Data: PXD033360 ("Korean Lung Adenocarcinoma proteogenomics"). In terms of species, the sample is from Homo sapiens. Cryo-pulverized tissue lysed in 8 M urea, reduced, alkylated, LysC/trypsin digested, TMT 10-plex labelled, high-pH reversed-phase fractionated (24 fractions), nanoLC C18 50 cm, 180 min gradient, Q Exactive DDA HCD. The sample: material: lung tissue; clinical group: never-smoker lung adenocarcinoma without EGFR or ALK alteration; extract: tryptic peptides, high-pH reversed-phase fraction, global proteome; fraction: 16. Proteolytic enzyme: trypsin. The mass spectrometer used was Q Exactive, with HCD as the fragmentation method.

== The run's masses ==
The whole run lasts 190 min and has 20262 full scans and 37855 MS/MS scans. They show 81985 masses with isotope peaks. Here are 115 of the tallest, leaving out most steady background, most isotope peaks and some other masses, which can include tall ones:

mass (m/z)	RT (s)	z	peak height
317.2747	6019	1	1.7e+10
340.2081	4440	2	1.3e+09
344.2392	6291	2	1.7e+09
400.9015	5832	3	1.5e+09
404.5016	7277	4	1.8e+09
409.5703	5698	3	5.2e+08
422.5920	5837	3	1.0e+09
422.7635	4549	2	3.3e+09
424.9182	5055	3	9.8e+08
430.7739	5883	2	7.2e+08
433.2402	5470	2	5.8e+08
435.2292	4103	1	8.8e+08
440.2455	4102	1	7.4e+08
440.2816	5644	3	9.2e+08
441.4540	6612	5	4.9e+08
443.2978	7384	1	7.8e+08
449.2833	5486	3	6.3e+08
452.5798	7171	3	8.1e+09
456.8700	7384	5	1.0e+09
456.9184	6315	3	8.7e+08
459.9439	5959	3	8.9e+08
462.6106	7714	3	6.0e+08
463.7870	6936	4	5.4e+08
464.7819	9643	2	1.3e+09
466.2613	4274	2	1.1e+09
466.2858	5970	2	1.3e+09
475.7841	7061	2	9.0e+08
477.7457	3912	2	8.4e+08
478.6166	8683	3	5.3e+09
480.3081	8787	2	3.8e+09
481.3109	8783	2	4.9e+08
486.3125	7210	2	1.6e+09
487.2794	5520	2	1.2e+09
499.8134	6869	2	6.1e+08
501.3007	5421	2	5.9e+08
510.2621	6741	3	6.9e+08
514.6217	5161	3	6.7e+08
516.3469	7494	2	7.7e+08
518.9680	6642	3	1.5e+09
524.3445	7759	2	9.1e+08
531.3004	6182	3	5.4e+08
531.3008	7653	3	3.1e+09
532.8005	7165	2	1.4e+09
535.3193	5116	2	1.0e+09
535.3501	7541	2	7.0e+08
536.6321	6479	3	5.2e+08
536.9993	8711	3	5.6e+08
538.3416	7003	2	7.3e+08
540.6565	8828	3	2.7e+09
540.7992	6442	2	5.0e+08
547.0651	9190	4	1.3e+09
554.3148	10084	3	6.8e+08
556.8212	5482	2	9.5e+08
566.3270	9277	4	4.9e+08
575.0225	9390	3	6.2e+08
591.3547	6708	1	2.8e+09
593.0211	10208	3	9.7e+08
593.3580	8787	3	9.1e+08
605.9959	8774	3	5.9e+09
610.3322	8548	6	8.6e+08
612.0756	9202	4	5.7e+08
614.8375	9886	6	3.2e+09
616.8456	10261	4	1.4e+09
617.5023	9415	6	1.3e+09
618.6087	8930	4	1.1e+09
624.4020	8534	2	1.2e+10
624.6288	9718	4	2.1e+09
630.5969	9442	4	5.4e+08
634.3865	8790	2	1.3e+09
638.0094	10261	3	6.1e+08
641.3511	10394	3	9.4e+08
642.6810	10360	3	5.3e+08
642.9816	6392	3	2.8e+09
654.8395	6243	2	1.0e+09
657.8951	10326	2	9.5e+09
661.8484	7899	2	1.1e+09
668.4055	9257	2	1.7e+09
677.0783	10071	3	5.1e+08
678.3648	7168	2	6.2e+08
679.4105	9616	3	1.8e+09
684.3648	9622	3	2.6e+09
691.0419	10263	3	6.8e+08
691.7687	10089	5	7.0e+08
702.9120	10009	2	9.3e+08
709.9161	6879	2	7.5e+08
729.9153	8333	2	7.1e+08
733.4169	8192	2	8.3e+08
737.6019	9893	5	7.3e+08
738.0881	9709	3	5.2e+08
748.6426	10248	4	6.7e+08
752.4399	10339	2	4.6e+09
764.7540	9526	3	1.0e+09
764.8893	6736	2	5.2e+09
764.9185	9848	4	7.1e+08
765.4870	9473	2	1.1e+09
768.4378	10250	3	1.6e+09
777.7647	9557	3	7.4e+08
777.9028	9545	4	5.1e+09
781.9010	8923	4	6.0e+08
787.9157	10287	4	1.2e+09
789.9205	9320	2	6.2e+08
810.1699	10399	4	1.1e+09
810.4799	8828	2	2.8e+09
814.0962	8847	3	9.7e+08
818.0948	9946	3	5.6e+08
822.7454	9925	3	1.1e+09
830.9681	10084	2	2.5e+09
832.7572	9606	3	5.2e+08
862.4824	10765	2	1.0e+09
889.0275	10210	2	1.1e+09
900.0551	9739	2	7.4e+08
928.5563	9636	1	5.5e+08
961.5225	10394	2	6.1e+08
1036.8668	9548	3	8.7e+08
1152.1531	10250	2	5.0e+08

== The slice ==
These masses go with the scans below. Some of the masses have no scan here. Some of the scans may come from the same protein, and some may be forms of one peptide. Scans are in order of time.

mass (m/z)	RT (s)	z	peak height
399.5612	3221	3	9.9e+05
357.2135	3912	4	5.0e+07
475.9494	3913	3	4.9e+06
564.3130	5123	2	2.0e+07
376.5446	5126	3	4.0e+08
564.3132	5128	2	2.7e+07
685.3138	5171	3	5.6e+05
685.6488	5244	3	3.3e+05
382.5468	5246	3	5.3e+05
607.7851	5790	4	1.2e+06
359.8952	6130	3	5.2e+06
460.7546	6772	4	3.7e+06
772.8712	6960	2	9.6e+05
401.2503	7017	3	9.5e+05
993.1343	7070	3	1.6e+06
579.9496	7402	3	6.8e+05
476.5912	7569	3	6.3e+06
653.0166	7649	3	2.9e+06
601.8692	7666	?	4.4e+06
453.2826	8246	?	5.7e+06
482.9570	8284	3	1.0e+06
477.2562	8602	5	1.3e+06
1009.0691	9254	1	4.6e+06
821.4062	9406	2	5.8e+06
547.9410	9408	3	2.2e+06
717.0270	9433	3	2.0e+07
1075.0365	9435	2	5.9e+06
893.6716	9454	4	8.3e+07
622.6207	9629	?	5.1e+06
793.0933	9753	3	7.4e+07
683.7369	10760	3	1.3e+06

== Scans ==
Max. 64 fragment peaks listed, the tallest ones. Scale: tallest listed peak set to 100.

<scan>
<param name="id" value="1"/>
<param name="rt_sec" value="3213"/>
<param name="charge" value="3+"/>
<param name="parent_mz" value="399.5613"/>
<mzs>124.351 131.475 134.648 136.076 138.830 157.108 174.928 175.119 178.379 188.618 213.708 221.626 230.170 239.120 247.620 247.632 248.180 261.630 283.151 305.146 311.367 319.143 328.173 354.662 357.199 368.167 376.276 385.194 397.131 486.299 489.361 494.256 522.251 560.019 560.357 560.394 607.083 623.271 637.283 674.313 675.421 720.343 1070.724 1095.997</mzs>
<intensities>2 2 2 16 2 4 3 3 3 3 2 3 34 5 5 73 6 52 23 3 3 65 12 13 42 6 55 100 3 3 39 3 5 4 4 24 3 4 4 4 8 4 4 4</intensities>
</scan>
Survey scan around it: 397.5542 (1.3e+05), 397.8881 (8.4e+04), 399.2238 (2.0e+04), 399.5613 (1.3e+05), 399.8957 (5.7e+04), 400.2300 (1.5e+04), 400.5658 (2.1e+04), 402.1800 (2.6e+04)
Peak identities:
| m/z | ion |
|---|---|
| 230.170 | cleaved tag |
| 261.630 | b6^2+ |
| 319.143 | b7^2+ |
| 328.173 | b4 |
| 354.662 | b8^2+ |
| 357.199 | a5 |
| 368.167 | b5-17 |
| 376.276 | y1 |
| 385.194 | b5 |
| 489.361 | y2 |
| 494.256 | a6 |
| 522.251 | b6 |
| 560.394 | y3 |
| 637.283 | b7 |
| 675.421 | y4 |
Matches:
- RGGGGHDALK[TMT6plex] | 99%
Source protein: Fibrillin-1 (FBN1, P35555)

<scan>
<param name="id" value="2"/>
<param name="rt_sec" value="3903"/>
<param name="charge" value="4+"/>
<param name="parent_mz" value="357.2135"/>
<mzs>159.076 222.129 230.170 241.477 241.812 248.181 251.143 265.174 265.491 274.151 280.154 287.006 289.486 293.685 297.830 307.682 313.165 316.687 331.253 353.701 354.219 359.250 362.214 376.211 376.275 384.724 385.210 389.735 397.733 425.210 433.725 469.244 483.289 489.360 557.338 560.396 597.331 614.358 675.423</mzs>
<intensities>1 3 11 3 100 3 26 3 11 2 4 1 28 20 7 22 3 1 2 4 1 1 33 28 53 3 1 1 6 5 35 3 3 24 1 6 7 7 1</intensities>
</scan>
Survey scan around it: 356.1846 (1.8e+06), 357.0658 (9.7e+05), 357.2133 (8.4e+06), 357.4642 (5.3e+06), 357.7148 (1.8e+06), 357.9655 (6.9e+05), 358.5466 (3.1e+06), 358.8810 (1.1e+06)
Compared with scan 1, the neutral mass is about 229.16 Da heavier. Shared peaks include that scan's y1, y2, y3 and y4. Moved by the same mass, divided by the ion's charge: that scan's b4 to 557.338, b5 to 614.358, b6^2+ to 376.211, b7^2+ to 433.725, b8^2+ to 469.244.
Peak identities:
| m/z | ion |
|---|---|
| 230.170 | cleaved tag |
| 251.143 | b6^3+ |
| 289.486 | b7^3+ |
| 307.682 | b5^2+ |
| 313.165 | b8^3+ |
| 359.250 | y1-17 |
| 376.211 | b6^2+ |
| 376.275 | y1 |
| 425.210 | b7-17^2+ |
| 433.725 | b7^2+ |
| 469.244 | b8^2+ |
| 483.289 | b3-17 |
| 489.360 | y2 |
| 557.338 | b4 |
| 560.396 | y3 |
| 597.331 | b5-17 |
| 614.358 | b5 |
| 675.423 | y4 |
Matches:
- [TMT6plex]-RGGGGHDALK[TMT6plex] | 99%
Source protein: Fibrillin-1 (FBN1, P35555)

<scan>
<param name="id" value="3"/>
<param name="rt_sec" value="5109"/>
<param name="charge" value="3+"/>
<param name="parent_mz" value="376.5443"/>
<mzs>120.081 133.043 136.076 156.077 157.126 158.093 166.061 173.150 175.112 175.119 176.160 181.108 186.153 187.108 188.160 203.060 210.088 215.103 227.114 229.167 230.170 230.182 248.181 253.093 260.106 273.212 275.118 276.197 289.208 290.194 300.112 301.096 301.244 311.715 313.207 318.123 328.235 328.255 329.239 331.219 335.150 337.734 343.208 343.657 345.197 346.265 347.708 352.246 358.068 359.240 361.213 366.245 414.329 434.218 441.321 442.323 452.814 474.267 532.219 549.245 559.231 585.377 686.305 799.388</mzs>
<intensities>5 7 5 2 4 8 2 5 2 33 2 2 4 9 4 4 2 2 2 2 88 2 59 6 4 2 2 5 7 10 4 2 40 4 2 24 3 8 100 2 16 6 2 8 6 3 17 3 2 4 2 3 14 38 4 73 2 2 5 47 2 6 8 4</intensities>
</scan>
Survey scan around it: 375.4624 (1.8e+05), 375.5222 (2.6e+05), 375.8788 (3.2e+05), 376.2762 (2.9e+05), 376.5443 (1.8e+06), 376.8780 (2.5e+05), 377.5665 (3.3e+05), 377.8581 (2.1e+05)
Peak identities:
| m/z | ion |
|---|---|
| 133.043 | immonium C(cam) |
| 158.093 | y1-17 |
| 175.119 | y1 |
| 187.108 | int(DV-28) |
| 215.103 | int(DV) |
| 230.170 | cleaved tag |
| 253.093 | int(HD) |
| 260.106 | int(VC[Carbamidomethyl]) |
| 290.194 | b3^2+ |
| 301.244 | a1 |
| 318.123 | y2-17 |
| 329.239 | b1 |
| 335.150 | y2 |
| 343.657 | y5^2+ |
| 347.708 | b4^2+ |
| 414.329 | a2 |
| 434.218 | y3 |
| 442.323 | b2 |
| 532.219 | y4-17 |
| 549.245 | y4 |
| 686.305 | y5 |
| 799.388 | y6 |
Matches:
- [TMT6plex]-VIHDVC[Carbamidomethyl]R | 99%
Source protein: Fibrillin-1 (FBN1, P35555)

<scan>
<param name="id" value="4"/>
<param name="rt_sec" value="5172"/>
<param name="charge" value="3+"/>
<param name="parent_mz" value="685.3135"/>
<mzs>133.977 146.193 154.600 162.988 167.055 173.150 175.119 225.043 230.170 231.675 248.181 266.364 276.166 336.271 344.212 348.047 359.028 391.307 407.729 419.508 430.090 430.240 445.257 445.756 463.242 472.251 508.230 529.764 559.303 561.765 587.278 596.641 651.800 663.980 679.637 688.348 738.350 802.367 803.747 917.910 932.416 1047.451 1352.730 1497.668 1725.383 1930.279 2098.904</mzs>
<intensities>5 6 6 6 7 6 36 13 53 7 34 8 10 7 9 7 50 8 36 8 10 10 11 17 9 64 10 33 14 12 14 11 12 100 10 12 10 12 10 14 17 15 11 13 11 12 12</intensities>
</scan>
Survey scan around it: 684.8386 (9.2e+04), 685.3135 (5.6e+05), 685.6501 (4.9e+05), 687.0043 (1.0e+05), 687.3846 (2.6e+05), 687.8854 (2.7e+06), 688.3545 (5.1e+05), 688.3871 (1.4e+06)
Peak identities:
| m/z | ion |
|---|---|
| 175.119 | y1 |
| 230.170 | cleaved tag |
| 276.166 | y2 |
| 344.212 | b1 |
| 430.240 | y4-64 |
| 445.257 | b2 |
| 529.764 | y9-64^2+ |
| 559.303 | b3 |
| 561.765 | y9^2+ |
| 663.980 | precursor-64^3+ |
| 679.637 | precursor-17^3+ |
| 688.348 | b4 |
| 932.416 | b6 |
| 1047.451 | b7 |
Matches:
- [TMT6plex]-NTNEEDDEVREAM[Oxidation]TR | 99%
Source protein: Double-strand break repair protein MRE11 (MRE11, P49959)

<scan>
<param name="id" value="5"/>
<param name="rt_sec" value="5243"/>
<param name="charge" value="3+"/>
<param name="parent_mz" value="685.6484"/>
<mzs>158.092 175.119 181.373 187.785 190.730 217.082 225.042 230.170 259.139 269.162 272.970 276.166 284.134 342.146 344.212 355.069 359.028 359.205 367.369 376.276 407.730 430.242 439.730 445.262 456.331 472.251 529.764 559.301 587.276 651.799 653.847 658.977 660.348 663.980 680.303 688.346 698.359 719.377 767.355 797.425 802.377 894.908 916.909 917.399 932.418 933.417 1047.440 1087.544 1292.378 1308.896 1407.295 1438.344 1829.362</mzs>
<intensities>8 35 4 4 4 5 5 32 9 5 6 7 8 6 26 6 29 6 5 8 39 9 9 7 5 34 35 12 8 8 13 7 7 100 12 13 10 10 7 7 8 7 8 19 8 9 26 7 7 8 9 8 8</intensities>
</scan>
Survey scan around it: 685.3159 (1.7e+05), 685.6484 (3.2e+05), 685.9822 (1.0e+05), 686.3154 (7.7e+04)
Peak identities:
| m/z | ion |
|---|---|
| 158.092 | y1-17 |
| 175.119 | y1 |
| 230.170 | cleaved tag |
| 259.139 | y2-17 |
| 276.166 | y2 |
| 344.212 | b1 |
| 359.205 | y3-64 |
| 407.730 | y7-64^2+ |
| 430.242 | y4-64 |
| 439.730 | y7^2+ |
| 445.262 | b2 |
| 559.301 | b3 |
| 660.348 | a4 |
| 663.980 | precursor-64^3+ |
| 688.346 | b4 |
| 932.418 | b6 |
| 933.417 | b6 iso1 |
| 1047.440 | b7 |
Matches:
- [TMT6plex]-NTNEEDDEVREAM[Oxidation]TR picked at isotope +1 | 99%
Source protein: Double-strand break repair protein MRE11 (MRE11, P49959)

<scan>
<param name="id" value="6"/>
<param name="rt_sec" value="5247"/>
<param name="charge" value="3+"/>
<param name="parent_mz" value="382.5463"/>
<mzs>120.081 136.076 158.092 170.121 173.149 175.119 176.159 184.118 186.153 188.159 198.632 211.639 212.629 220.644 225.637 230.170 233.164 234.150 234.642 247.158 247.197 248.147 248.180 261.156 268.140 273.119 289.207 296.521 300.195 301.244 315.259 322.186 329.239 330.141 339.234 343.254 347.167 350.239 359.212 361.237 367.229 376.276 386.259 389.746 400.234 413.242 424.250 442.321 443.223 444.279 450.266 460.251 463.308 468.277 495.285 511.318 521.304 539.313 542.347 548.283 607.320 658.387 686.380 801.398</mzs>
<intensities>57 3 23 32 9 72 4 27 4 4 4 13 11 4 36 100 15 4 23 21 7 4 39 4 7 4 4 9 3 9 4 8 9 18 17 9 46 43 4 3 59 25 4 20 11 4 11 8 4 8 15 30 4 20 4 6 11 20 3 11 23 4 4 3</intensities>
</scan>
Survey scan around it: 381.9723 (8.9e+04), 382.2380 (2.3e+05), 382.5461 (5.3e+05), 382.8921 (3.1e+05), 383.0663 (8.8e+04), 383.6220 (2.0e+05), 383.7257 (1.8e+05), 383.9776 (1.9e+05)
Peak identities:
| m/z | ion |
|---|---|
| 120.081 | immonium F |
| 158.092 | y1-17 |
| 175.119 | y1 |
| 184.118 | b1^2+ |
| 225.637 | b2-18^2+ |
| 230.170 | cleaved tag |
| 234.642 | b2^2+ |
| 261.156 | b3-18^2+ |
| 273.119 | y2-17 |
| 330.141 | y3-17 |
| 339.234 | a1 |
| 347.167 | y3 |
| 367.229 | b1 |
| 400.234 | b5^2+ |
| 443.223 | y4-17 |
| 450.266 | b2-18 |
| 460.251 | y4 |
| 468.277 | b2 |
| 511.318 | a3 |
| 521.304 | b3-18 |
| 539.313 | b3 |
| 607.320 | y5 |
| 658.387 | a4 |
| 686.380 | b4 |
Matches:
- [TMT6plex]-HTAFIGDR | 99%
Source protein: Phosphopantothenate--cysteine ligase (PPCS, Q9HAB8)

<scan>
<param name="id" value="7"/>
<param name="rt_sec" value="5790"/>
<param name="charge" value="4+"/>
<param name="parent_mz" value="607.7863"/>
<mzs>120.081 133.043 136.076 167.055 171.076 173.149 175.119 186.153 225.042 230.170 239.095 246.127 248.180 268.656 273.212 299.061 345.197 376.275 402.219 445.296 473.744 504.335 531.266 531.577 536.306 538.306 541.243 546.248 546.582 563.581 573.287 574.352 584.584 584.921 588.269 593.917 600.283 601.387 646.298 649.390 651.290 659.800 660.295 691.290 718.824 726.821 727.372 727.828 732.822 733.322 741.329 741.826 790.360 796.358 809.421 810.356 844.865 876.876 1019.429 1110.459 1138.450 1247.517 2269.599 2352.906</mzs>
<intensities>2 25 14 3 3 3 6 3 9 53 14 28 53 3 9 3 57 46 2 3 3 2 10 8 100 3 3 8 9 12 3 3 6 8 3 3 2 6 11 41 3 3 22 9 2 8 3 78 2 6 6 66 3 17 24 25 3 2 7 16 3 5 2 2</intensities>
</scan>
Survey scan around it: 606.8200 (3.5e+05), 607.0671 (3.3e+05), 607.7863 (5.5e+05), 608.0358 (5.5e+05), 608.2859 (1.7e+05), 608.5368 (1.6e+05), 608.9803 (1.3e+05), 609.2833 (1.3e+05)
Peak identities:
| m/z | ion |
|---|---|
| 133.043 | immonium C(cam) |
| 136.076 | immonium Y |
| 230.170 | cleaved tag |
| 268.656 | y2^2+ |
| 345.197 | b1 |
| 376.275 | y1 |
| 402.219 | b2 |
| 473.744 | y5^2+ |
| 531.266 | b3 |
| 536.306 | y2 |
| 588.269 | b8^2+ |
| 593.917 | b13^3+ |
| 649.390 | y3 |
| 651.290 | b10-18^2+ |
| 660.295 | b10^2+ |
| 691.290 | b4 |
| 732.822 | b11-18^2+ |
| 741.826 | b11^2+ |
| 790.360 | b5 |
| 809.421 | y4 |
| 810.356 | b12^2+ |
| 1019.429 | b7 |
Matches:
- [TMT6plex]-N[Deamidated]GEC[Carbamidomethyl]VNDRGSYHC[Carbamidomethyl]IC[Carbamidomethyl]K[TMT6plex] | 99%
Source protein: Fibrillin-1 (FBN1, P35555)

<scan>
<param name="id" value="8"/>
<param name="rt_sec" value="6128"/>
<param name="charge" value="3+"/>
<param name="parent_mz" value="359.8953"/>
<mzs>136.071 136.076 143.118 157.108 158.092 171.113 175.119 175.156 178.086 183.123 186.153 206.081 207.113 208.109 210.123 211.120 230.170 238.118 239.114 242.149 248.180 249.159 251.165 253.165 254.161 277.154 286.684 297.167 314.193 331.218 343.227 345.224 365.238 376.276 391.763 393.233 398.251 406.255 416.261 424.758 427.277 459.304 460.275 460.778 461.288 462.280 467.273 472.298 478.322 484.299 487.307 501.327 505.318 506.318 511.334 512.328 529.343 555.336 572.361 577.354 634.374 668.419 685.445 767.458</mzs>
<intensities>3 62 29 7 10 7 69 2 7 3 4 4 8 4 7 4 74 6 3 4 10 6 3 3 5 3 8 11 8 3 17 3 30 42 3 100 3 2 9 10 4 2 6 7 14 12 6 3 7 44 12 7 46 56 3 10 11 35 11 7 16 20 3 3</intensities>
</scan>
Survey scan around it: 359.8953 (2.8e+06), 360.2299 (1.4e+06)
Peak identities:
| m/z | ion |
|---|---|
| 136.076 | immonium Y |
| 143.118 | int(GL-28) |
| 157.108 | y1-18 |
| 158.092 | y1-17 |
| 171.113 | int(GL) |
| 175.119 | y1 |
| 230.170 | cleaved tag |
| 242.149 | int(LAG) |
| 251.165 | y4^2+ |
| 286.684 | y5^2+ |
| 314.193 | y2-17 |
| 331.218 | y2 |
| 343.227 | y6^2+ |
| 365.238 | a1 |
| 393.233 | b1 |
| 398.251 | int(AGLR) |
| 427.277 | y3-17 |
| 478.322 | a2 |
| 484.299 | y4-17 |
| 501.327 | y4 |
| 506.318 | b2 |
| 555.336 | y5-17 |
| 572.361 | y5 |
| 577.354 | b3 |
| 634.374 | b4 |
| 668.419 | y6-17 |
| 685.445 | y6 |
Matches:
- [TMT6plex]-YLAGLRR | 99%
Source protein: TBC1 domain family member 2A (TBC1D2, Q9BYX2)

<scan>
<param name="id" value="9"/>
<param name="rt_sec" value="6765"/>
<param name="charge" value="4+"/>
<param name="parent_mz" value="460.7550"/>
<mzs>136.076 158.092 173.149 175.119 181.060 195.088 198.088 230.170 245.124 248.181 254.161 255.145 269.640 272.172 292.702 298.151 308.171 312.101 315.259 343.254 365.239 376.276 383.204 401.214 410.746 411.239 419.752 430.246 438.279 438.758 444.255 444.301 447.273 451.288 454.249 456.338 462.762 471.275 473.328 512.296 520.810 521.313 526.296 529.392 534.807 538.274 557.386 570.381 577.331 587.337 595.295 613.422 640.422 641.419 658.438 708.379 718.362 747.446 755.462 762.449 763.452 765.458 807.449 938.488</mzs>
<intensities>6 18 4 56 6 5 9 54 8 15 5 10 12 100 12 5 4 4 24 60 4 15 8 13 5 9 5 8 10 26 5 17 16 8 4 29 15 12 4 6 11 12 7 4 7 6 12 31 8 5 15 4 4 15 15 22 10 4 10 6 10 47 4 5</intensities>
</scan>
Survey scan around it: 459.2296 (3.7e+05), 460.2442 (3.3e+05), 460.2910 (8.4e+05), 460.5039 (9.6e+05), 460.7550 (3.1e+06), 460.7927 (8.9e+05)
Peak identities:
| m/z | ion |
|---|---|
| 158.092 | y1-17 |
| 175.119 | y1 |
| 195.088 | int(GH) |
| 230.170 | cleaved tag |
| 254.161 | y2-18 |
| 255.145 | y2-17 |
| 269.640 | y4^2+ |
| 272.172 | y2 |
| 298.151 | y5^2+ |
| 308.171 | int(LGH) |
| 315.259 | a1 |
| 343.254 | b1 |
| 383.204 | y3-18 |
| 401.214 | y3 |
| 456.338 | b2 |
| 538.274 | y4 |
| 570.381 | b3 |
| 595.295 | y5 |
| 613.422 | a4 |
| 641.419 | b4 |
| 708.379 | y6 |
| 755.462 | b5 |
| 807.449 | y7 |
| 938.488 | y8 |
Matches:
- [TMT6plex]-LINANM[Oxidation]MVLGHEPR | 80%
- [TMT6plex]-LINANMM[Oxidation]VLGHEPR | 10%
The doubt is over which residue is modified.
Source protein: 26S proteasome non-ATPase regulatory subunit 14 (PSMD14, O00487)

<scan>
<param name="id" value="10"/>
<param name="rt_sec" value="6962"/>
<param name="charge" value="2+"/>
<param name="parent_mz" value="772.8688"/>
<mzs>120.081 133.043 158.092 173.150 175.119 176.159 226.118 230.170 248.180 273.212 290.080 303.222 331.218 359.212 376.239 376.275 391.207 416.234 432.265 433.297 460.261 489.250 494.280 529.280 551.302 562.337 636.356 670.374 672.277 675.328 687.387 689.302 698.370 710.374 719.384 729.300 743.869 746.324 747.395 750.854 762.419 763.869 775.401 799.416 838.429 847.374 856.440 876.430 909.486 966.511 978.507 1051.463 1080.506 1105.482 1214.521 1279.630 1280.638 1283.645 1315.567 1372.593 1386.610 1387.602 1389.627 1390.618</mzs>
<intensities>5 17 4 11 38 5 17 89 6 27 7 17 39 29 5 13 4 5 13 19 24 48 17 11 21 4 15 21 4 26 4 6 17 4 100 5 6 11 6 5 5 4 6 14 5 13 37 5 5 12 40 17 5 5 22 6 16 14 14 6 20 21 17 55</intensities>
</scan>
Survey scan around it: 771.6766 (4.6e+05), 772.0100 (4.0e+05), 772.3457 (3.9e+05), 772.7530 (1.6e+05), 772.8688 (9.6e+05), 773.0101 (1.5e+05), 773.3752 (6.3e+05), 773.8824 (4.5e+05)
Peak identities:
| m/z | ion |
|---|---|
| 120.081 | immonium F |
| 133.043 | immonium C(cam) |
| 158.092 | y1-17 |
| 175.119 | y1 |
| 230.170 | cleaved tag |
| 303.222 | a1 |
| 331.218 | b1 |
| 494.280 | b2 |
| 551.302 | b3 |
| 670.374 | a4 |
| 672.277 | y5-17 |
| 689.302 | y5 |
| 698.370 | b4 |
| 729.300 | y6-17 |
| 746.324 | y6 |
| 763.869 | precursor-18^2+ |
| 799.416 | b5 |
| 838.429 | b6-18 |
| 847.374 | y7 |
| 856.440 | b6 |
| 1051.463 | y9 |
| 1214.521 | y10 |
Matches:
- [TMT6plex]-TYGFTGPQC[Carbamidomethyl]ER | 99%
Source protein: Fibrillin-1 (FBN1, P35555)

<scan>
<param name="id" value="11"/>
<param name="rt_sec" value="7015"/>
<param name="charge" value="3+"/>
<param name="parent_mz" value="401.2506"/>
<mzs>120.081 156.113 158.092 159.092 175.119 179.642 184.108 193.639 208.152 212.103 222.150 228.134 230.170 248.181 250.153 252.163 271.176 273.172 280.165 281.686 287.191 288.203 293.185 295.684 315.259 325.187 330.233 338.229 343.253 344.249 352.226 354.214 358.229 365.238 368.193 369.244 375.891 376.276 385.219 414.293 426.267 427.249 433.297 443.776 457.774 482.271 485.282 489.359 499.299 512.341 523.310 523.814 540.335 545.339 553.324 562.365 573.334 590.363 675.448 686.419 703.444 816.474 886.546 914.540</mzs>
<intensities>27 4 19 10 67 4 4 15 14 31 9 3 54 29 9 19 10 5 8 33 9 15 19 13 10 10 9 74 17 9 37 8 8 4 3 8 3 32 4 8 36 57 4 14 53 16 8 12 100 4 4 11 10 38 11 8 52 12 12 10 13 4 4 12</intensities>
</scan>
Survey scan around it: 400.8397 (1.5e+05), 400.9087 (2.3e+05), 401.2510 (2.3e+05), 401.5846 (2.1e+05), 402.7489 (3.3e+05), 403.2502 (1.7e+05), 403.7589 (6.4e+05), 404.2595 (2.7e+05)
Peak identities:
| m/z | ion |
|---|---|
| 120.081 | immonium F |
| 158.092 | y1-17 |
| 175.119 | y1 |
| 184.108 | int(PN-28) |
| 193.639 | b1^2+ |
| 212.103 | int(PN) |
| 222.150 | b2^2+ |
| 228.134 | int(NI) |
| 230.170 | cleaved tag |
| 250.153 | y4^2+ |
| 271.176 | y2-17 |
| 288.203 | y2 |
| 295.684 | b3^2+ |
| 325.187 | int(IPN) |
| 352.226 | b4^2+ |
| 385.219 | y3-17 |
| 426.267 | b2-17 |
| 457.774 | b6^2+ |
| 482.271 | y4-17 |
| 499.299 | y4 |
| 562.365 | a3 |
| 573.334 | b3-17 |
| 590.363 | b3 |
| 675.448 | a4 |
| 686.419 | b4-17 |
| 703.444 | b4 |
| 816.474 | y7 |
| 886.546 | a6 |
| 914.540 | b6 |
Matches:
- [TMT6plex]-RGFIPNIR | 99%
Source protein: Fibrillin-1 (FBN1, P35555) (or a close relative)

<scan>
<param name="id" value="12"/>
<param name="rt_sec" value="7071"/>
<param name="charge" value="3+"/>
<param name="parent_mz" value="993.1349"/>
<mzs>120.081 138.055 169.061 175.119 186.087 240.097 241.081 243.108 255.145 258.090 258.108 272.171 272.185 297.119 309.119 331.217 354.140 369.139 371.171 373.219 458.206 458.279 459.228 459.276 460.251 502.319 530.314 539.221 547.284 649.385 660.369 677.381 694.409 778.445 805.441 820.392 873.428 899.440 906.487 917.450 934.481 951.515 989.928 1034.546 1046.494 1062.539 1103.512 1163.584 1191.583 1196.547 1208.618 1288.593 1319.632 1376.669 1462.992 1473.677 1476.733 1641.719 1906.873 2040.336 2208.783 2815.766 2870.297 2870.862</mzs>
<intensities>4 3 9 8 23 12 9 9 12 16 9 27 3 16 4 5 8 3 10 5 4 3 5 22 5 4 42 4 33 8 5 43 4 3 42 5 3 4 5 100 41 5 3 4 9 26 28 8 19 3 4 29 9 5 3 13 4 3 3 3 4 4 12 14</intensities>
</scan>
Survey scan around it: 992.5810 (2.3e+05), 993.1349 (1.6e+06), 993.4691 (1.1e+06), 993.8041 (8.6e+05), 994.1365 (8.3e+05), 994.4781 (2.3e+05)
Peak identities:
| m/z | ion |
|---|---|
| 120.081 | immonium F |
| 175.119 | y1 |
| 186.087 | int(QG) |
| 240.097 | int(QE-18) |
| 243.108 | int(GQG) |
| 255.145 | y2-17 |
| 258.090 | int(PC[Carbamidomethyl]) |
| 258.108 | int(QE) |
| 272.171 | y2 |
| 331.217 | b1 |
| 373.219 | y3 |
| 458.206 | int(PC[Carbamidomethyl]IS) |
| 459.228 | y8^2+ |
| 459.276 | b2 |
| 460.251 | y4 |
| 502.319 | a3 |
| 530.314 | b3 |
| 547.284 | y5 |
| 649.385 | a4 |
| 660.369 | y6 |
| 677.381 | b4 |
| 805.441 | b5 |
| 820.392 | y7 |
| 899.440 | y8-18 |
| 906.487 | a6 |
| 917.450 | y8 |
| 934.481 | b6 |
| 1034.546 | a7 |
| 1046.494 | y9 |
| 1062.539 | b7 |
| 1103.512 | y10 |
| 1163.584 | a8 |
| 1191.583 | b8 |
| 1288.593 | y12 |
| 1319.632 | b9 |
| 1376.669 | b10 |
| 1473.677 | y14 |
| 1641.719 | y16-17 |
Matches:
- [TMT6plex]-TQAFQEQEQGQGQGQGEPC[Carbamidomethyl]ISSTPR | 99%
Source protein: Protein phosphatase Slingshot homolog 3 (SSH3, Q8TE77)

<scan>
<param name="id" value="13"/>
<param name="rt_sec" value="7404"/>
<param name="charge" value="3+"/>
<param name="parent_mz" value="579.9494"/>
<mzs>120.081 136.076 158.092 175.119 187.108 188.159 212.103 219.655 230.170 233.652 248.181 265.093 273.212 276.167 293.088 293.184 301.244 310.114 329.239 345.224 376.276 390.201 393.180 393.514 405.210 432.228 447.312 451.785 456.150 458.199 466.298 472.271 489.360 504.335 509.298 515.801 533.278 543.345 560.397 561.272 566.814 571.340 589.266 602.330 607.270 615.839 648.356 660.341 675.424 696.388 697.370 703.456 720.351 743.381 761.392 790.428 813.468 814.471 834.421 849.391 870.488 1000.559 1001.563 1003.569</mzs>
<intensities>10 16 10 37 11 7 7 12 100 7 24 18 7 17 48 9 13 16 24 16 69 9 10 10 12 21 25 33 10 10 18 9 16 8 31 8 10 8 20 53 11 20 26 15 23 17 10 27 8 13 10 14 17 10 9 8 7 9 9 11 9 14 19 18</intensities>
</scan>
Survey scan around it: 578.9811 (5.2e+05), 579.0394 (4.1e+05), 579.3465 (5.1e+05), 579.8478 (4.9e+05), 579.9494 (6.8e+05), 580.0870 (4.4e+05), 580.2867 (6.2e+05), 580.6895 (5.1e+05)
Peak identities:
| m/z | ion |
|---|---|
| 158.092 | y1-17 |
| 175.119 | y1 |
| 230.170 | cleaved tag |
| 276.167 | y2 |
| 405.210 | y3 |
| 432.228 | b2 |
| 533.278 | a3 |
| 561.272 | b3 |
| 589.266 | y5-18 |
| 607.270 | y5 |
| 660.341 | b4 |
| 720.351 | y6 |
| 743.381 | b5-18 |
| 761.392 | b5 |
| 849.391 | y7 |
Matches:
- [TMT6plex]-SDEVTQEISDETR | 99%
Source protein: Mitogen-activated protein kinase kinase kinase kinase 5 (MAP4K5, Q9Y4K4)

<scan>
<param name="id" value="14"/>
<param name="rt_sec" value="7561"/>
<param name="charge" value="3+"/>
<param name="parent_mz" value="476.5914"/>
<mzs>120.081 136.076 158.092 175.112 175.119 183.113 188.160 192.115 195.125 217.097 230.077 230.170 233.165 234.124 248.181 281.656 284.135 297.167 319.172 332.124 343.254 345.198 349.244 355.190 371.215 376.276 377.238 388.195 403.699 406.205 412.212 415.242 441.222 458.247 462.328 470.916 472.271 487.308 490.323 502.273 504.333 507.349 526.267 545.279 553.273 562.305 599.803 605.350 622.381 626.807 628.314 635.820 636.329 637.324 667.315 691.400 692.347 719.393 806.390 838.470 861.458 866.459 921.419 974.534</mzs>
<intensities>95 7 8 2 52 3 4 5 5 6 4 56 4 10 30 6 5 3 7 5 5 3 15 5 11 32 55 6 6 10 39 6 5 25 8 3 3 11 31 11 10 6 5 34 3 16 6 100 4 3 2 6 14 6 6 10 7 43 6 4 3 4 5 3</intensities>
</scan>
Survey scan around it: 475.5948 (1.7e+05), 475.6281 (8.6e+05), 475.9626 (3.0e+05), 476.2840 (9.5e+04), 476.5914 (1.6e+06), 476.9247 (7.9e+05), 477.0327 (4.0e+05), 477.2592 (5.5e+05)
Peak identities:
| m/z | ion |
|---|---|
| 120.081 | immonium F |
| 158.092 | y1-17 |
| 175.119 | y1 |
| 230.077 | int(DN) |
| 230.170 | cleaved tag |
| 281.656 | y5^2+ |
| 349.244 | a1 |
| 355.190 | y6^2+ |
| 371.215 | y3-17 |
| 377.238 | b1 |
| 388.195 | int(SSGR) |
| 403.699 | y7-17^2+ |
| 412.212 | y7^2+ |
| 458.247 | y4-17 |
| 462.328 | a2 |
| 470.916 | precursor-17^3+ |
| 490.323 | b2 |
| 526.267 | y9^2+ |
| 545.279 | y5-17 |
| 562.305 | y5 |
| 605.350 | b3 |
| 691.400 | a4 |
| 692.347 | y6-17 |
| 719.393 | b4 |
| 806.390 | y7-17 |
| 838.470 | a5 |
| 866.459 | b5 |
| 921.419 | y8-17 |
Matches:
- [TMT6plex]-FLDNFSSGRR | 99%
Source protein: Phosphopantothenate--cysteine ligase (PPCS, Q9HAB8)

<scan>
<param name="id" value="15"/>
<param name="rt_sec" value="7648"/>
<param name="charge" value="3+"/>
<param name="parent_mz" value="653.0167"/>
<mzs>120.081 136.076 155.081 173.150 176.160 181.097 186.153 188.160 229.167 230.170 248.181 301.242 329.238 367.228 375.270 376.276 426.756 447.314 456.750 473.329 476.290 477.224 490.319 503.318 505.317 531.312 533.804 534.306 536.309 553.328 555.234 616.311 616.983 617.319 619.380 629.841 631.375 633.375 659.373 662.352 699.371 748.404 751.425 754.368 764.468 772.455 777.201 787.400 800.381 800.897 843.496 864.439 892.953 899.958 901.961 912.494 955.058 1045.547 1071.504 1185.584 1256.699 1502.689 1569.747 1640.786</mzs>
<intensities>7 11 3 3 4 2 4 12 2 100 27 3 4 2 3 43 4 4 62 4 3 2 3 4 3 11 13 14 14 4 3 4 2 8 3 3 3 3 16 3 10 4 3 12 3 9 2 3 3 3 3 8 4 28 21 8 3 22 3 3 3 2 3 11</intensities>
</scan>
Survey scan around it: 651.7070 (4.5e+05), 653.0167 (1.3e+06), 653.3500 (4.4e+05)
Peak identities:
| m/z | ion |
|---|---|
| 120.081 | immonium F |
| 136.076 | immonium Y |
| 230.170 | cleaved tag |
| 376.276 | y1 |
| 456.750 | y5^2+ |
| 503.318 | a3 |
| 531.312 | b3 |
| 536.309 | y2 |
| 629.841 | b10^2+ |
| 631.375 | a4 |
| 659.373 | b4 |
| 699.371 | y3 |
| 772.455 | b5 |
| 787.400 | y11^2+ |
| 843.496 | b6 |
| 912.494 | y5 |
| 1045.547 | b8 |
| 1185.584 | y8 |
Matches:
- [TMT6plex]-PGFQLASDGRYC[Carbamidomethyl]K[TMT6plex] | 99%
Source protein: Fibrillin-1 (FBN1, P35555)

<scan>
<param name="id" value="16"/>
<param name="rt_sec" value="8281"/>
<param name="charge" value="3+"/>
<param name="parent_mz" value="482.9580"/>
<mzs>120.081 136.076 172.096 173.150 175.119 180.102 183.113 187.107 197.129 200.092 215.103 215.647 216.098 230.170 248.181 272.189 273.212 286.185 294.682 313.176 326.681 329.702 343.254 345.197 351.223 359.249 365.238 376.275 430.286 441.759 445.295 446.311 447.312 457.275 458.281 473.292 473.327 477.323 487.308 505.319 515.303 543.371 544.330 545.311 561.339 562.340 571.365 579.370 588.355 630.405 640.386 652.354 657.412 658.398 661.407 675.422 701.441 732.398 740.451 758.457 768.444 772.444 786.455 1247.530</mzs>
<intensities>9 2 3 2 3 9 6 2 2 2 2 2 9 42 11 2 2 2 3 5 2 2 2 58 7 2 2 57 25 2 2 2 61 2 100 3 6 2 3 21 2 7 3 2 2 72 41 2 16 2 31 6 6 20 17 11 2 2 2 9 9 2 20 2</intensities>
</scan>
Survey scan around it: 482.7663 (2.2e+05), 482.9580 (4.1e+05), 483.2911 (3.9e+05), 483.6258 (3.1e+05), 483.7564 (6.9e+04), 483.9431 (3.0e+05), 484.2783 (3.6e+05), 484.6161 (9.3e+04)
Peak identities:
| m/z | ion |
|---|---|
| 187.107 | int(VD-28) |
| 215.103 | int(VD) |
| 215.647 | y2-17^2+ |
| 216.098 | int(SQ) |
| 230.170 | cleaved tag |
| 345.197 | b1 |
| 359.249 | y1-17 |
| 376.275 | y1 |
| 430.286 | a2 |
| 447.312 | y2 |
| 458.281 | b2 |
| 543.371 | a3 |
| 544.330 | y3-18 |
| 545.311 | y3-17 |
| 562.340 | y3 |
| 571.365 | b3 |
| 630.405 | a4 |
| 640.386 | b4-18 |
| 658.398 | b4 |
| 661.407 | y4 |
| 758.457 | a5 |
| 768.444 | b5-18 |
| 772.444 | y5-17 |
| 786.455 | b5 |
Matches:
- [TMT6plex]-DIISQVDAK[TMT6plex] | 99%
Source protein: Rho guanine nucleotide exchange factor 18 (ARHGEF18, Q6ZSZ5)

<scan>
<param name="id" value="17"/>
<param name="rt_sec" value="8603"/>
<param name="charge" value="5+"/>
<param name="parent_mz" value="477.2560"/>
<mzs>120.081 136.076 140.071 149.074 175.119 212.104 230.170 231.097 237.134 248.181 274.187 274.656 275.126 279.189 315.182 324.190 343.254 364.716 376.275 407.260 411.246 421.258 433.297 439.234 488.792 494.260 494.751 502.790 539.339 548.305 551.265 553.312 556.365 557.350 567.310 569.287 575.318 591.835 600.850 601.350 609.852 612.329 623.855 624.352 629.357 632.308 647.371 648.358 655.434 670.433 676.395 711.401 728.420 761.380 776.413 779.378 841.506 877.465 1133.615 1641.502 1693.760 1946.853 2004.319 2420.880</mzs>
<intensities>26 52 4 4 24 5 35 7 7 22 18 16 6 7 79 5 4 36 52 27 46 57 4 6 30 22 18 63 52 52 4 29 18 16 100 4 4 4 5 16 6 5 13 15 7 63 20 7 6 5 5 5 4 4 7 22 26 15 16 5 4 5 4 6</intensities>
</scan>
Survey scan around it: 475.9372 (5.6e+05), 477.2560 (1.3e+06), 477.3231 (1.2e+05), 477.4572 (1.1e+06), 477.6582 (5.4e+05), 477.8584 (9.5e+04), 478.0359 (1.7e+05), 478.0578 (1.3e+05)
Peak identities:
| m/z | ion |
|---|---|
| 136.076 | immonium Y |
| 175.119 | y1 |
| 230.170 | cleaved tag |
| 231.097 | int(TE) |
| 237.134 | int(VH) |
| 274.187 | y2 |
| 274.656 | y4^2+ |
| 275.126 | int(HH) |
| 315.182 | b3^2+ |
| 324.190 | y5^2+ |
| 364.716 | b4^2+ |
| 411.246 | y3 |
| 421.258 | b5^2+ |
| 439.234 | y7^2+ |
| 494.260 | y8-18^2+ |
| 494.751 | y8-17^2+ |
| 502.790 | b6^2+ |
| 548.305 | y4 |
| 567.310 | b7^2+ |
| 612.329 | b3-17 |
| 623.855 | b8^2+ |
| 624.352 | b8^2+ iso1 |
| 629.357 | b3 |
| 647.371 | y5 |
| 711.401 | b4-17 |
| 728.420 | b4 |
| 776.413 | y6 |
| 841.506 | b5 |
| 877.465 | y7 |
| 1133.615 | b7 |
Matches:
- [TMT6plex]-RQDVLYELMQTEVHHVR | 99%
Source protein: Rho guanine nucleotide exchange factor 18 (ARHGEF18, Q6ZSZ5)

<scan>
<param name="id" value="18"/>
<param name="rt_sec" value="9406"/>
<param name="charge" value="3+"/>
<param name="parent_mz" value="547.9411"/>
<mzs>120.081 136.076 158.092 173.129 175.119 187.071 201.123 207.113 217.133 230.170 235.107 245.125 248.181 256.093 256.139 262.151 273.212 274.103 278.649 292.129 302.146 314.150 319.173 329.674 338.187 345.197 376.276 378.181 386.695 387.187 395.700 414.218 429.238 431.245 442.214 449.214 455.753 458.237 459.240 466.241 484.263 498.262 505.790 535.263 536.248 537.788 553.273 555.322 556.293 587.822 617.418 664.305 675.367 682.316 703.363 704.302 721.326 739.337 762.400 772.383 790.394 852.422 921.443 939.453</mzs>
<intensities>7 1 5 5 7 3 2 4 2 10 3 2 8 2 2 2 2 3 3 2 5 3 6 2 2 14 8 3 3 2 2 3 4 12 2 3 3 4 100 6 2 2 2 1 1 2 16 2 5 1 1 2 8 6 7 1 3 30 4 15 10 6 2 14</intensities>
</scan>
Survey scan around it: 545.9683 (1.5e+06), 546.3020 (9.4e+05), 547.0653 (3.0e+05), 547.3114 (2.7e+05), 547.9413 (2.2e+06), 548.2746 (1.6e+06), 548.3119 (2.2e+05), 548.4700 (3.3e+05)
Peak identities:
| m/z | ion |
|---|---|
| 120.081 | immonium F |
| 158.092 | y1-17 |
| 173.129 | int(SL-28) |
| 175.119 | y1 |
| 187.071 | int(GE) |
| 201.123 | int(SL) |
| 207.113 | int(FS-28) |
| 230.170 | cleaved tag |
| 235.107 | int(FS) |
| 245.125 | y2-17 |
| 256.093 | int(GES-18) |
| 262.151 | y2 |
| 274.103 | int(GES) |
| 292.129 | int(SFG) |
| 302.146 | y3-17 |
| 319.173 | y3 |
| 345.197 | b1 |
| 387.187 | int(SLGE) |
| 431.245 | a2 |
| 442.214 | b2-17 |
| 449.214 | y4-17 |
| 459.240 | b2 |
| 466.241 | y4 |
| 535.263 | y5-18 |
| 536.248 | y5-17 |
| 553.273 | y5 |
| 556.293 | b3 |
| 664.305 | y6-18 |
| 675.367 | a4 |
| 682.316 | y6 |
| 703.363 | b4 |
| 721.326 | y7-18 |
| 739.337 | y7 |
| 762.400 | a5 |
| 772.383 | b5-18 |
| 790.394 | b5 |
| 852.422 | y8 |
| 921.443 | y9-18 |
| 939.453 | y9 |
Matches:
- [TMT6plex]-DNPFSLGESFGSR | 99%
Source protein: ADP-ribosylation factor GTPase-activating protein 2 (ARFGAP2, Q8N6H7)

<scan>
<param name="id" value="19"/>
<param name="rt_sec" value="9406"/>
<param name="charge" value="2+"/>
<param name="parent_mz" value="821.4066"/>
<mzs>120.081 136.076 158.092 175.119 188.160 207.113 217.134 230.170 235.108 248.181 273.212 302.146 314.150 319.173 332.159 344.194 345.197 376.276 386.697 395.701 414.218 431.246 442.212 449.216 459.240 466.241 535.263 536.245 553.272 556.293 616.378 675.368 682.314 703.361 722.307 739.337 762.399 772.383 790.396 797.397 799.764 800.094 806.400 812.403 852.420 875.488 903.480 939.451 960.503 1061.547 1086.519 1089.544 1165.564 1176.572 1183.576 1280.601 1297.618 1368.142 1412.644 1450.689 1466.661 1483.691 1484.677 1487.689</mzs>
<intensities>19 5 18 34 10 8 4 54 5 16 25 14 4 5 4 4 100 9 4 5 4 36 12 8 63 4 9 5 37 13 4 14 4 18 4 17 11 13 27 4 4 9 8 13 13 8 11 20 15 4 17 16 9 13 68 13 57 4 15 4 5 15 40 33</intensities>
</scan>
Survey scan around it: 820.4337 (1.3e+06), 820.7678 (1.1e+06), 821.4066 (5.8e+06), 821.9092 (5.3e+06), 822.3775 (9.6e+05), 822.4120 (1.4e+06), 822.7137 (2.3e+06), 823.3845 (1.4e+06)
Same neutral mass as scan 18, at another charge and at about the same time. Shared peaks include scan 18's y1, y3, y4, y5, y6, y7, y8 and y9.
Peak identities:
| m/z | ion |
|---|---|
| 120.081 | immonium F |
| 158.092 | y1-17 |
| 175.119 | y1 |
| 207.113 | int(FS-28) |
| 230.170 | cleaved tag |
| 235.108 | int(FS) |
| 302.146 | y3-17 |
| 314.150 | int(PFS-18) |
| 319.173 | y3 |
| 332.159 | int(PFS) |
| 345.197 | b1 |
| 431.246 | a2 |
| 442.212 | b2-17 |
| 449.216 | y4-17 |
| 459.240 | b2 |
| 466.241 | y4 |
| 535.263 | y5-18 |
| 536.245 | y5-17 |
| 553.272 | y5 |
| 556.293 | b3 |
| 675.368 | a4 |
| 682.314 | y6 |
| 703.361 | b4 |
| 722.307 | y7-17 |
| 739.337 | y7 |
| 762.399 | a5 |
| 772.383 | b5-18 |
| 790.396 | b5 |
| 812.403 | precursor-18^2+ |
| 852.420 | y8 |
| 875.488 | a6 |
| 903.480 | b6 |
| 939.451 | y9 |
| 960.503 | b7 |
| 1061.547 | a8 |
| 1086.519 | y10 |
| 1089.544 | b8 |
| 1165.564 | y11-18 |
| 1176.572 | b9 |
| 1183.576 | y11 |
| 1280.601 | y12-17 |
| 1297.618 | y12 |
Matches:
- [TMT6plex]-DNPFSLGESFGSR | 99%
Source protein: ADP-ribosylation factor GTPase-activating protein 2 (ARFGAP2, Q8N6H7)

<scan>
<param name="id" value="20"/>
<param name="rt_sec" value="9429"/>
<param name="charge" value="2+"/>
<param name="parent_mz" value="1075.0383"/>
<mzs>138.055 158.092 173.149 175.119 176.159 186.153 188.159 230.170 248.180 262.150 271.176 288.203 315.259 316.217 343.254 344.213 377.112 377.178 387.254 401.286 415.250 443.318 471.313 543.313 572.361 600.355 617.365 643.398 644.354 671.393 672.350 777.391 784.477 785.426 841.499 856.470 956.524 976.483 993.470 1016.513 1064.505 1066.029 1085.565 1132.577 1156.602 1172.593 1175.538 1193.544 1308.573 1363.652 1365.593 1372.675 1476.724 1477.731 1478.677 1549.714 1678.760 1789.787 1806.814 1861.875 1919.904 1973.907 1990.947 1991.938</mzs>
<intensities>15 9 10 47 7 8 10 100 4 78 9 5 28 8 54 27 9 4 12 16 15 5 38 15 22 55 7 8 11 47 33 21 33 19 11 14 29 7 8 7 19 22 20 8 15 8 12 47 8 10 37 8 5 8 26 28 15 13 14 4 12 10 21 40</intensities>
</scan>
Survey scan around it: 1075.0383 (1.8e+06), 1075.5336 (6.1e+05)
Peak identities:
| m/z | ion |
|---|---|
| 158.092 | y1-17 |
| 175.119 | y1 |
| 230.170 | cleaved tag |
| 271.176 | y2-17 |
| 288.203 | y2 |
| 315.259 | a1 |
| 343.254 | b1 |
| 377.112 | int(SEC[Carbamidomethyl]) |
| 401.286 | y3 |
| 443.318 | a2 |
| 471.313 | b2 |
| 572.361 | a3 |
| 600.355 | b3 |
| 617.365 | y5 |
| 643.398 | a4 |
| 671.393 | b4 |
| 777.391 | y6 |
| 784.477 | b5 |
| 841.499 | b6 |
| 956.524 | b7 |
| 993.470 | y8 |
| 1064.505 | y9 |
| 1066.029 | precursor-18^2+ |
| 1085.565 | b8 |
| 1156.602 | b9 |
| 1175.538 | y10-18 |
| 1193.544 | y10 |
| 1308.573 | y11 |
| 1365.593 | y12 |
| 1372.675 | b11 |
| 1478.677 | y13 |
| 1549.714 | y14 |
| 1678.760 | y15 |
| 1789.787 | y16-17 |
| 1806.814 | y16 |
| 1861.875 | b15 |
Matches:
- [TMT6plex]-LQEALGDEASEC[Carbamidomethyl]SELLR | 99%
Source protein: TBC1 domain family member 2A (TBC1D2, Q9BYX2)

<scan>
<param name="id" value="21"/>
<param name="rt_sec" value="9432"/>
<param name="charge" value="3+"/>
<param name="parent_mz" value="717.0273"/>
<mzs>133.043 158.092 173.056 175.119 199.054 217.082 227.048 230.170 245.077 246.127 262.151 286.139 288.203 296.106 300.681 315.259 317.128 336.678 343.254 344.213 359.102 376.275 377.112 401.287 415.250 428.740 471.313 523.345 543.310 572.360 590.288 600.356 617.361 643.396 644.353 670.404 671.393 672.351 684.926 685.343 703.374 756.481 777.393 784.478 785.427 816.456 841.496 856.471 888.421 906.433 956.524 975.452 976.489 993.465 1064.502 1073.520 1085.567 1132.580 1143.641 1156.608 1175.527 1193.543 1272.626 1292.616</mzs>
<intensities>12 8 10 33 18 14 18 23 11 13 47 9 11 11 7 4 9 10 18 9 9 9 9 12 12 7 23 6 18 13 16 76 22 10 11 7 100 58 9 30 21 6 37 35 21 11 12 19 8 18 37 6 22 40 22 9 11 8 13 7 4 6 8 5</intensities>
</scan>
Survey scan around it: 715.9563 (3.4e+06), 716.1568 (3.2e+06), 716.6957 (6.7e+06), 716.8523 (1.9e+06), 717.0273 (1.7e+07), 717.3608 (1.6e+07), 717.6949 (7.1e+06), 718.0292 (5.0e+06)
Same neutral mass as scan 20, at another charge and at about the same time. The peaks in common include scan 20's y1, y2, y3, y5, y6, y8, y9 and y10.
Peak identities:
| m/z | ion |
|---|---|
| 133.043 | immonium C(cam) |
| 158.092 | y1-17 |
| 173.056 | int(GD) |
| 175.119 | y1 |
| 217.082 | int(SE) |
| 230.170 | cleaved tag |
| 245.077 | int(DE) |
| 286.139 | int(LGD) |
| 288.203 | y2 |
| 315.259 | a1 |
| 343.254 | b1 |
| 359.102 | int(SEC[Carbamidomethyl]-18) |
| 377.112 | int(SEC[Carbamidomethyl]) |
| 401.287 | y3 |
| 471.313 | b2 |
| 572.360 | a3 |
| 600.356 | b3 |
| 617.361 | y5 |
| 643.396 | a4 |
| 671.393 | b4 |
| 756.481 | a5 |
| 777.393 | y6 |
| 784.478 | b5 |
| 841.496 | b6 |
| 888.421 | y7-18 |
| 906.433 | y7 |
| 956.524 | b7 |
| 975.452 | y8-18 |
| 993.465 | y8 |
| 1064.502 | y9 |
| 1085.567 | b8 |
| 1156.608 | b9 |
| 1175.527 | y10-18 |
| 1193.543 | y10 |
Matches:
- [TMT6plex]-LQEALGDEASEC[Carbamidomethyl]SELLR | 99%
Source protein: TBC1 domain family member 2A (TBC1D2, Q9BYX2)

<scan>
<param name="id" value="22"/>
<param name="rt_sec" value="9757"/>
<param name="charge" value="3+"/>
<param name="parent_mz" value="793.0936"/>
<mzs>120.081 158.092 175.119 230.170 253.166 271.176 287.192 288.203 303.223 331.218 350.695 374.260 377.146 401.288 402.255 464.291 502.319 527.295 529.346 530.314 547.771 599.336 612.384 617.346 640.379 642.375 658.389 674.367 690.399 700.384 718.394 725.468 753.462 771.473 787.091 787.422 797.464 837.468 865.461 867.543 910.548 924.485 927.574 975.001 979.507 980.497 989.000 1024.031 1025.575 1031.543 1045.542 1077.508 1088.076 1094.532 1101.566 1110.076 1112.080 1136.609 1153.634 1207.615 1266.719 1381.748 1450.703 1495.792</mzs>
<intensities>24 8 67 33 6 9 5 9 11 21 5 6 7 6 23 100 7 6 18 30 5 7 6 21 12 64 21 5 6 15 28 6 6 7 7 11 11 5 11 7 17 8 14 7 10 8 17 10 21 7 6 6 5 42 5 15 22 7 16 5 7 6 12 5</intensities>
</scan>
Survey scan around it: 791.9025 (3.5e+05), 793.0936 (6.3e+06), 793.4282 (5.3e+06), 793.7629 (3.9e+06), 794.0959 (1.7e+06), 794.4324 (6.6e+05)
Peak identities:
| m/z | ion |
|---|---|
| 120.081 | immonium F |
| 158.092 | y1-17 |
| 175.119 | y1 |
| 230.170 | cleaved tag |
| 271.176 | y2-17 |
| 288.203 | y2 |
| 303.223 | a1 |
| 331.218 | b1 |
| 374.260 | a2 |
| 377.146 | int(FND) |
| 401.288 | y3 |
| 402.255 | b2 |
| 464.291 | y7^2+ |
| 502.319 | a3 |
| 527.295 | int(LREQ) |
| 529.346 | y4 |
| 530.314 | b3 |
| 599.336 | b4-18 |
| 617.346 | b4 |
| 640.379 | y5-18 |
| 642.375 | y10^2+ |
| 658.389 | y5 |
| 690.399 | a5 |
| 700.384 | b5-18 |
| 718.394 | b5 |
| 787.091 | precursor-18^3+ |
| 787.422 | precursor-17^3+ |
| 797.464 | y6-17 |
| 837.468 | a6 |
| 865.461 | b6 |
| 910.548 | y7-17 |
| 924.485 | y15^2+ |
| 927.574 | y7 |
| 979.507 | b7 |
| 989.000 | b15^2+ |
| 1024.031 | y17^2+ |
| 1025.575 | y8-17 |
| 1045.542 | b16^2+ |
| 1077.508 | b8-17 |
| 1094.532 | b8 |
| 1153.634 | y9-17 |
| 1207.615 | b9 |
| 1266.719 | y10-17 |
| 1381.748 | y11-17 |
| 1450.703 | b11 |
| 1495.792 | y12-17 |
Matches:
- [TMT6plex]-TAQSTFNDLQDLREQILR | 99%
Source protein: Ras-related protein Rap-1A (RAP1A, P62834) (or a close relative)

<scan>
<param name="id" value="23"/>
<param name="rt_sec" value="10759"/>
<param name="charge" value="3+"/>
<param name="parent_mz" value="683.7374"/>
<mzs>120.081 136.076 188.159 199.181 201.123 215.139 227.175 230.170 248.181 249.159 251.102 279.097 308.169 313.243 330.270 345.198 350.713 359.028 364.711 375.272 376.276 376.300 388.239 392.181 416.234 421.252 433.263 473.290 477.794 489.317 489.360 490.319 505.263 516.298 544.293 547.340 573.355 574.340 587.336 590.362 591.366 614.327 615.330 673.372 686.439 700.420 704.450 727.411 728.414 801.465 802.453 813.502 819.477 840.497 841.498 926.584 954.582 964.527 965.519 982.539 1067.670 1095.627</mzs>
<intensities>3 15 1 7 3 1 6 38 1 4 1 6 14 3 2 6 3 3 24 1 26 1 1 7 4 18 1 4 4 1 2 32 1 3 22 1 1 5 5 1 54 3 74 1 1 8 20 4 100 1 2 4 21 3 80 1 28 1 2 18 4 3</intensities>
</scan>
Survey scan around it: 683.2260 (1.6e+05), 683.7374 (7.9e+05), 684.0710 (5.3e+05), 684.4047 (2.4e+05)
Peak identities:
| m/z | ion |
|---|---|
| 136.076 | immonium Y |
| 199.181 | int(LL-28) |
| 215.139 | int(IT) |
| 227.175 | int(LL) |
| 230.170 | cleaved tag |
| 251.102 | int(YD-28) |
| 279.097 | int(YD) |
| 345.198 | b1 |
| 376.276 | y1 |
| 388.239 | a2 |
| 392.181 | int(LYD) |
| 416.234 | b2 |
| 473.290 | y2-17 |
| 490.319 | y2 |
| 505.263 | int(LLYD) |
| 516.298 | a3 |
| 544.293 | b3 |
| 573.355 | y3-18 |
| 574.340 | y3-17 |
| 587.336 | a4 |
| 591.366 | y3 |
| 615.330 | b4 |
| 686.439 | y4-18 |
| 700.420 | a5 |
| 704.450 | y4 |
| 728.414 | b5 |
| 801.465 | y5-18 |
| 802.453 | y5-17 |
| 813.502 | a6 |
| 819.477 | y5 |
| 841.498 | b6 |
| 926.584 | a7 |
| 954.582 | b7 |
| 964.527 | y6-18 |
| 965.519 | y6-17 |
| 982.539 | y6 |
| 1067.670 | b8 |
| 1095.627 | y7 |
Matches:
- [TMT6plex]-DAQALLLLYDITNK[TMT6plex] | 99%
Source protein: Ras-related protein Rab-37 (RAB37, Q96AX2)

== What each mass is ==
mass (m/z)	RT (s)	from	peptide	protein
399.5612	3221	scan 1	RGGGGHDALK[TMT6plex]	FBN1
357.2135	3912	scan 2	[TMT6plex]-RGGGGHDALK[TMT6plex]	FBN1
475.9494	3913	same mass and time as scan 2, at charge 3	[TMT6plex]-RGGGGHDALK[TMT6plex]	FBN1
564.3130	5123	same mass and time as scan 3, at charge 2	[TMT6plex]-VIHDVC[Carbamidomethyl]R	FBN1
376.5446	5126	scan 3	[TMT6plex]-VIHDVC[Carbamidomethyl]R	FBN1
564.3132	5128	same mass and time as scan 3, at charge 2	[TMT6plex]-VIHDVC[Carbamidomethyl]R	FBN1
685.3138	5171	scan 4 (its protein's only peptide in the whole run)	[TMT6plex]-NTNEEDDEVREAM[Oxidation]TR	MRE11 (rests on one peptide)
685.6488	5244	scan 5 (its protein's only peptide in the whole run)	[TMT6plex]-NTNEEDDEVREAM[Oxidation]TR picked at isotope +1	MRE11 (rests on one peptide)
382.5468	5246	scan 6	[TMT6plex]-HTAFIGDR	PPCS
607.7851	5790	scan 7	[TMT6plex]-N[Deamidated]GEC[Carbamidomethyl]VNDRGSYHC[Carbamidomethyl]IC[Carbamidomethyl]K[TMT6plex]	FBN1
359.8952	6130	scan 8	[TMT6plex]-YLAGLRR	TBC1D2
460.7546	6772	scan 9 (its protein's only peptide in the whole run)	[TMT6plex]-LINANM[Oxidation]MVLGHEPR (site uncertain)	PSMD14 (rests on one peptide)
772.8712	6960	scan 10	[TMT6plex]-TYGFTGPQC[Carbamidomethyl]ER	FBN1
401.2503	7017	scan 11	[TMT6plex]-RGFIPNIR	FBN1 (or a close relative)
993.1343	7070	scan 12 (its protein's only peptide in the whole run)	[TMT6plex]-TQAFQEQEQGQGQGQGEPC[Carbamidomethyl]ISSTPR	SSH3 (rests on one peptide)
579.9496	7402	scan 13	[TMT6plex]-SDEVTQEISDETR	MAP4K5
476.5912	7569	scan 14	[TMT6plex]-FLDNFSSGRR	PPCS
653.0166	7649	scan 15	[TMT6plex]-PGFQLASDGRYC[Carbamidomethyl]K[TMT6plex]	FBN1
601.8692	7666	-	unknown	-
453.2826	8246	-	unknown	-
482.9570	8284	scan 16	[TMT6plex]-DIISQVDAK[TMT6plex]	ARHGEF18
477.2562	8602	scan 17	[TMT6plex]-RQDVLYELMQTEVHHVR	ARHGEF18
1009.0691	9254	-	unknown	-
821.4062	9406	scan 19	[TMT6plex]-DNPFSLGESFGSR	ARFGAP2
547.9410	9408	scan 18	[TMT6plex]-DNPFSLGESFGSR	ARFGAP2
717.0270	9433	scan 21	[TMT6plex]-LQEALGDEASEC[Carbamidomethyl]SELLR	TBC1D2
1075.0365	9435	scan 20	[TMT6plex]-LQEALGDEASEC[Carbamidomethyl]SELLR	TBC1D2
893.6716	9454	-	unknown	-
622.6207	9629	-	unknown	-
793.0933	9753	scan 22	[TMT6plex]-TAQSTFNDLQDLREQILR	RAP1A (or a close relative)
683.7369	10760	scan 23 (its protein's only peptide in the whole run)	[TMT6plex]-DAQALLLLYDITNK[TMT6plex]	RAB37 (rests on one peptide)

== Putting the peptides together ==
- Scans 1, 2, 3, 7, 10, 11 and 15: 6 peptides of Fibrillin-1 (FBN1, P35555). These scans cover residues 45-54, 169-179, 233-240, 600-612 and 2408-2430 of its 2871 residues. 1 of the peptides could also come from a close relative.
- Scans 6 and 14: 2 peptides of Phosphopantothenate--cysteine ligase (PPCS, Q9HAB8). These scans cover residues 56-65 and 303-310 of its 311 residues.
- Scans 8, 20 and 21: 2 peptides of TBC1 domain family member 2A (TBC1D2, Q9BYX2). These scans cover residues 510-533 of its 928 residues.
- Scans 16 and 17: 2 peptides of Rho guanine nucleotide exchange factor 18 (ARHGEF18, Q6ZSZ5). These scans cover residues 448-464 and 636-644 of its 1361 residues.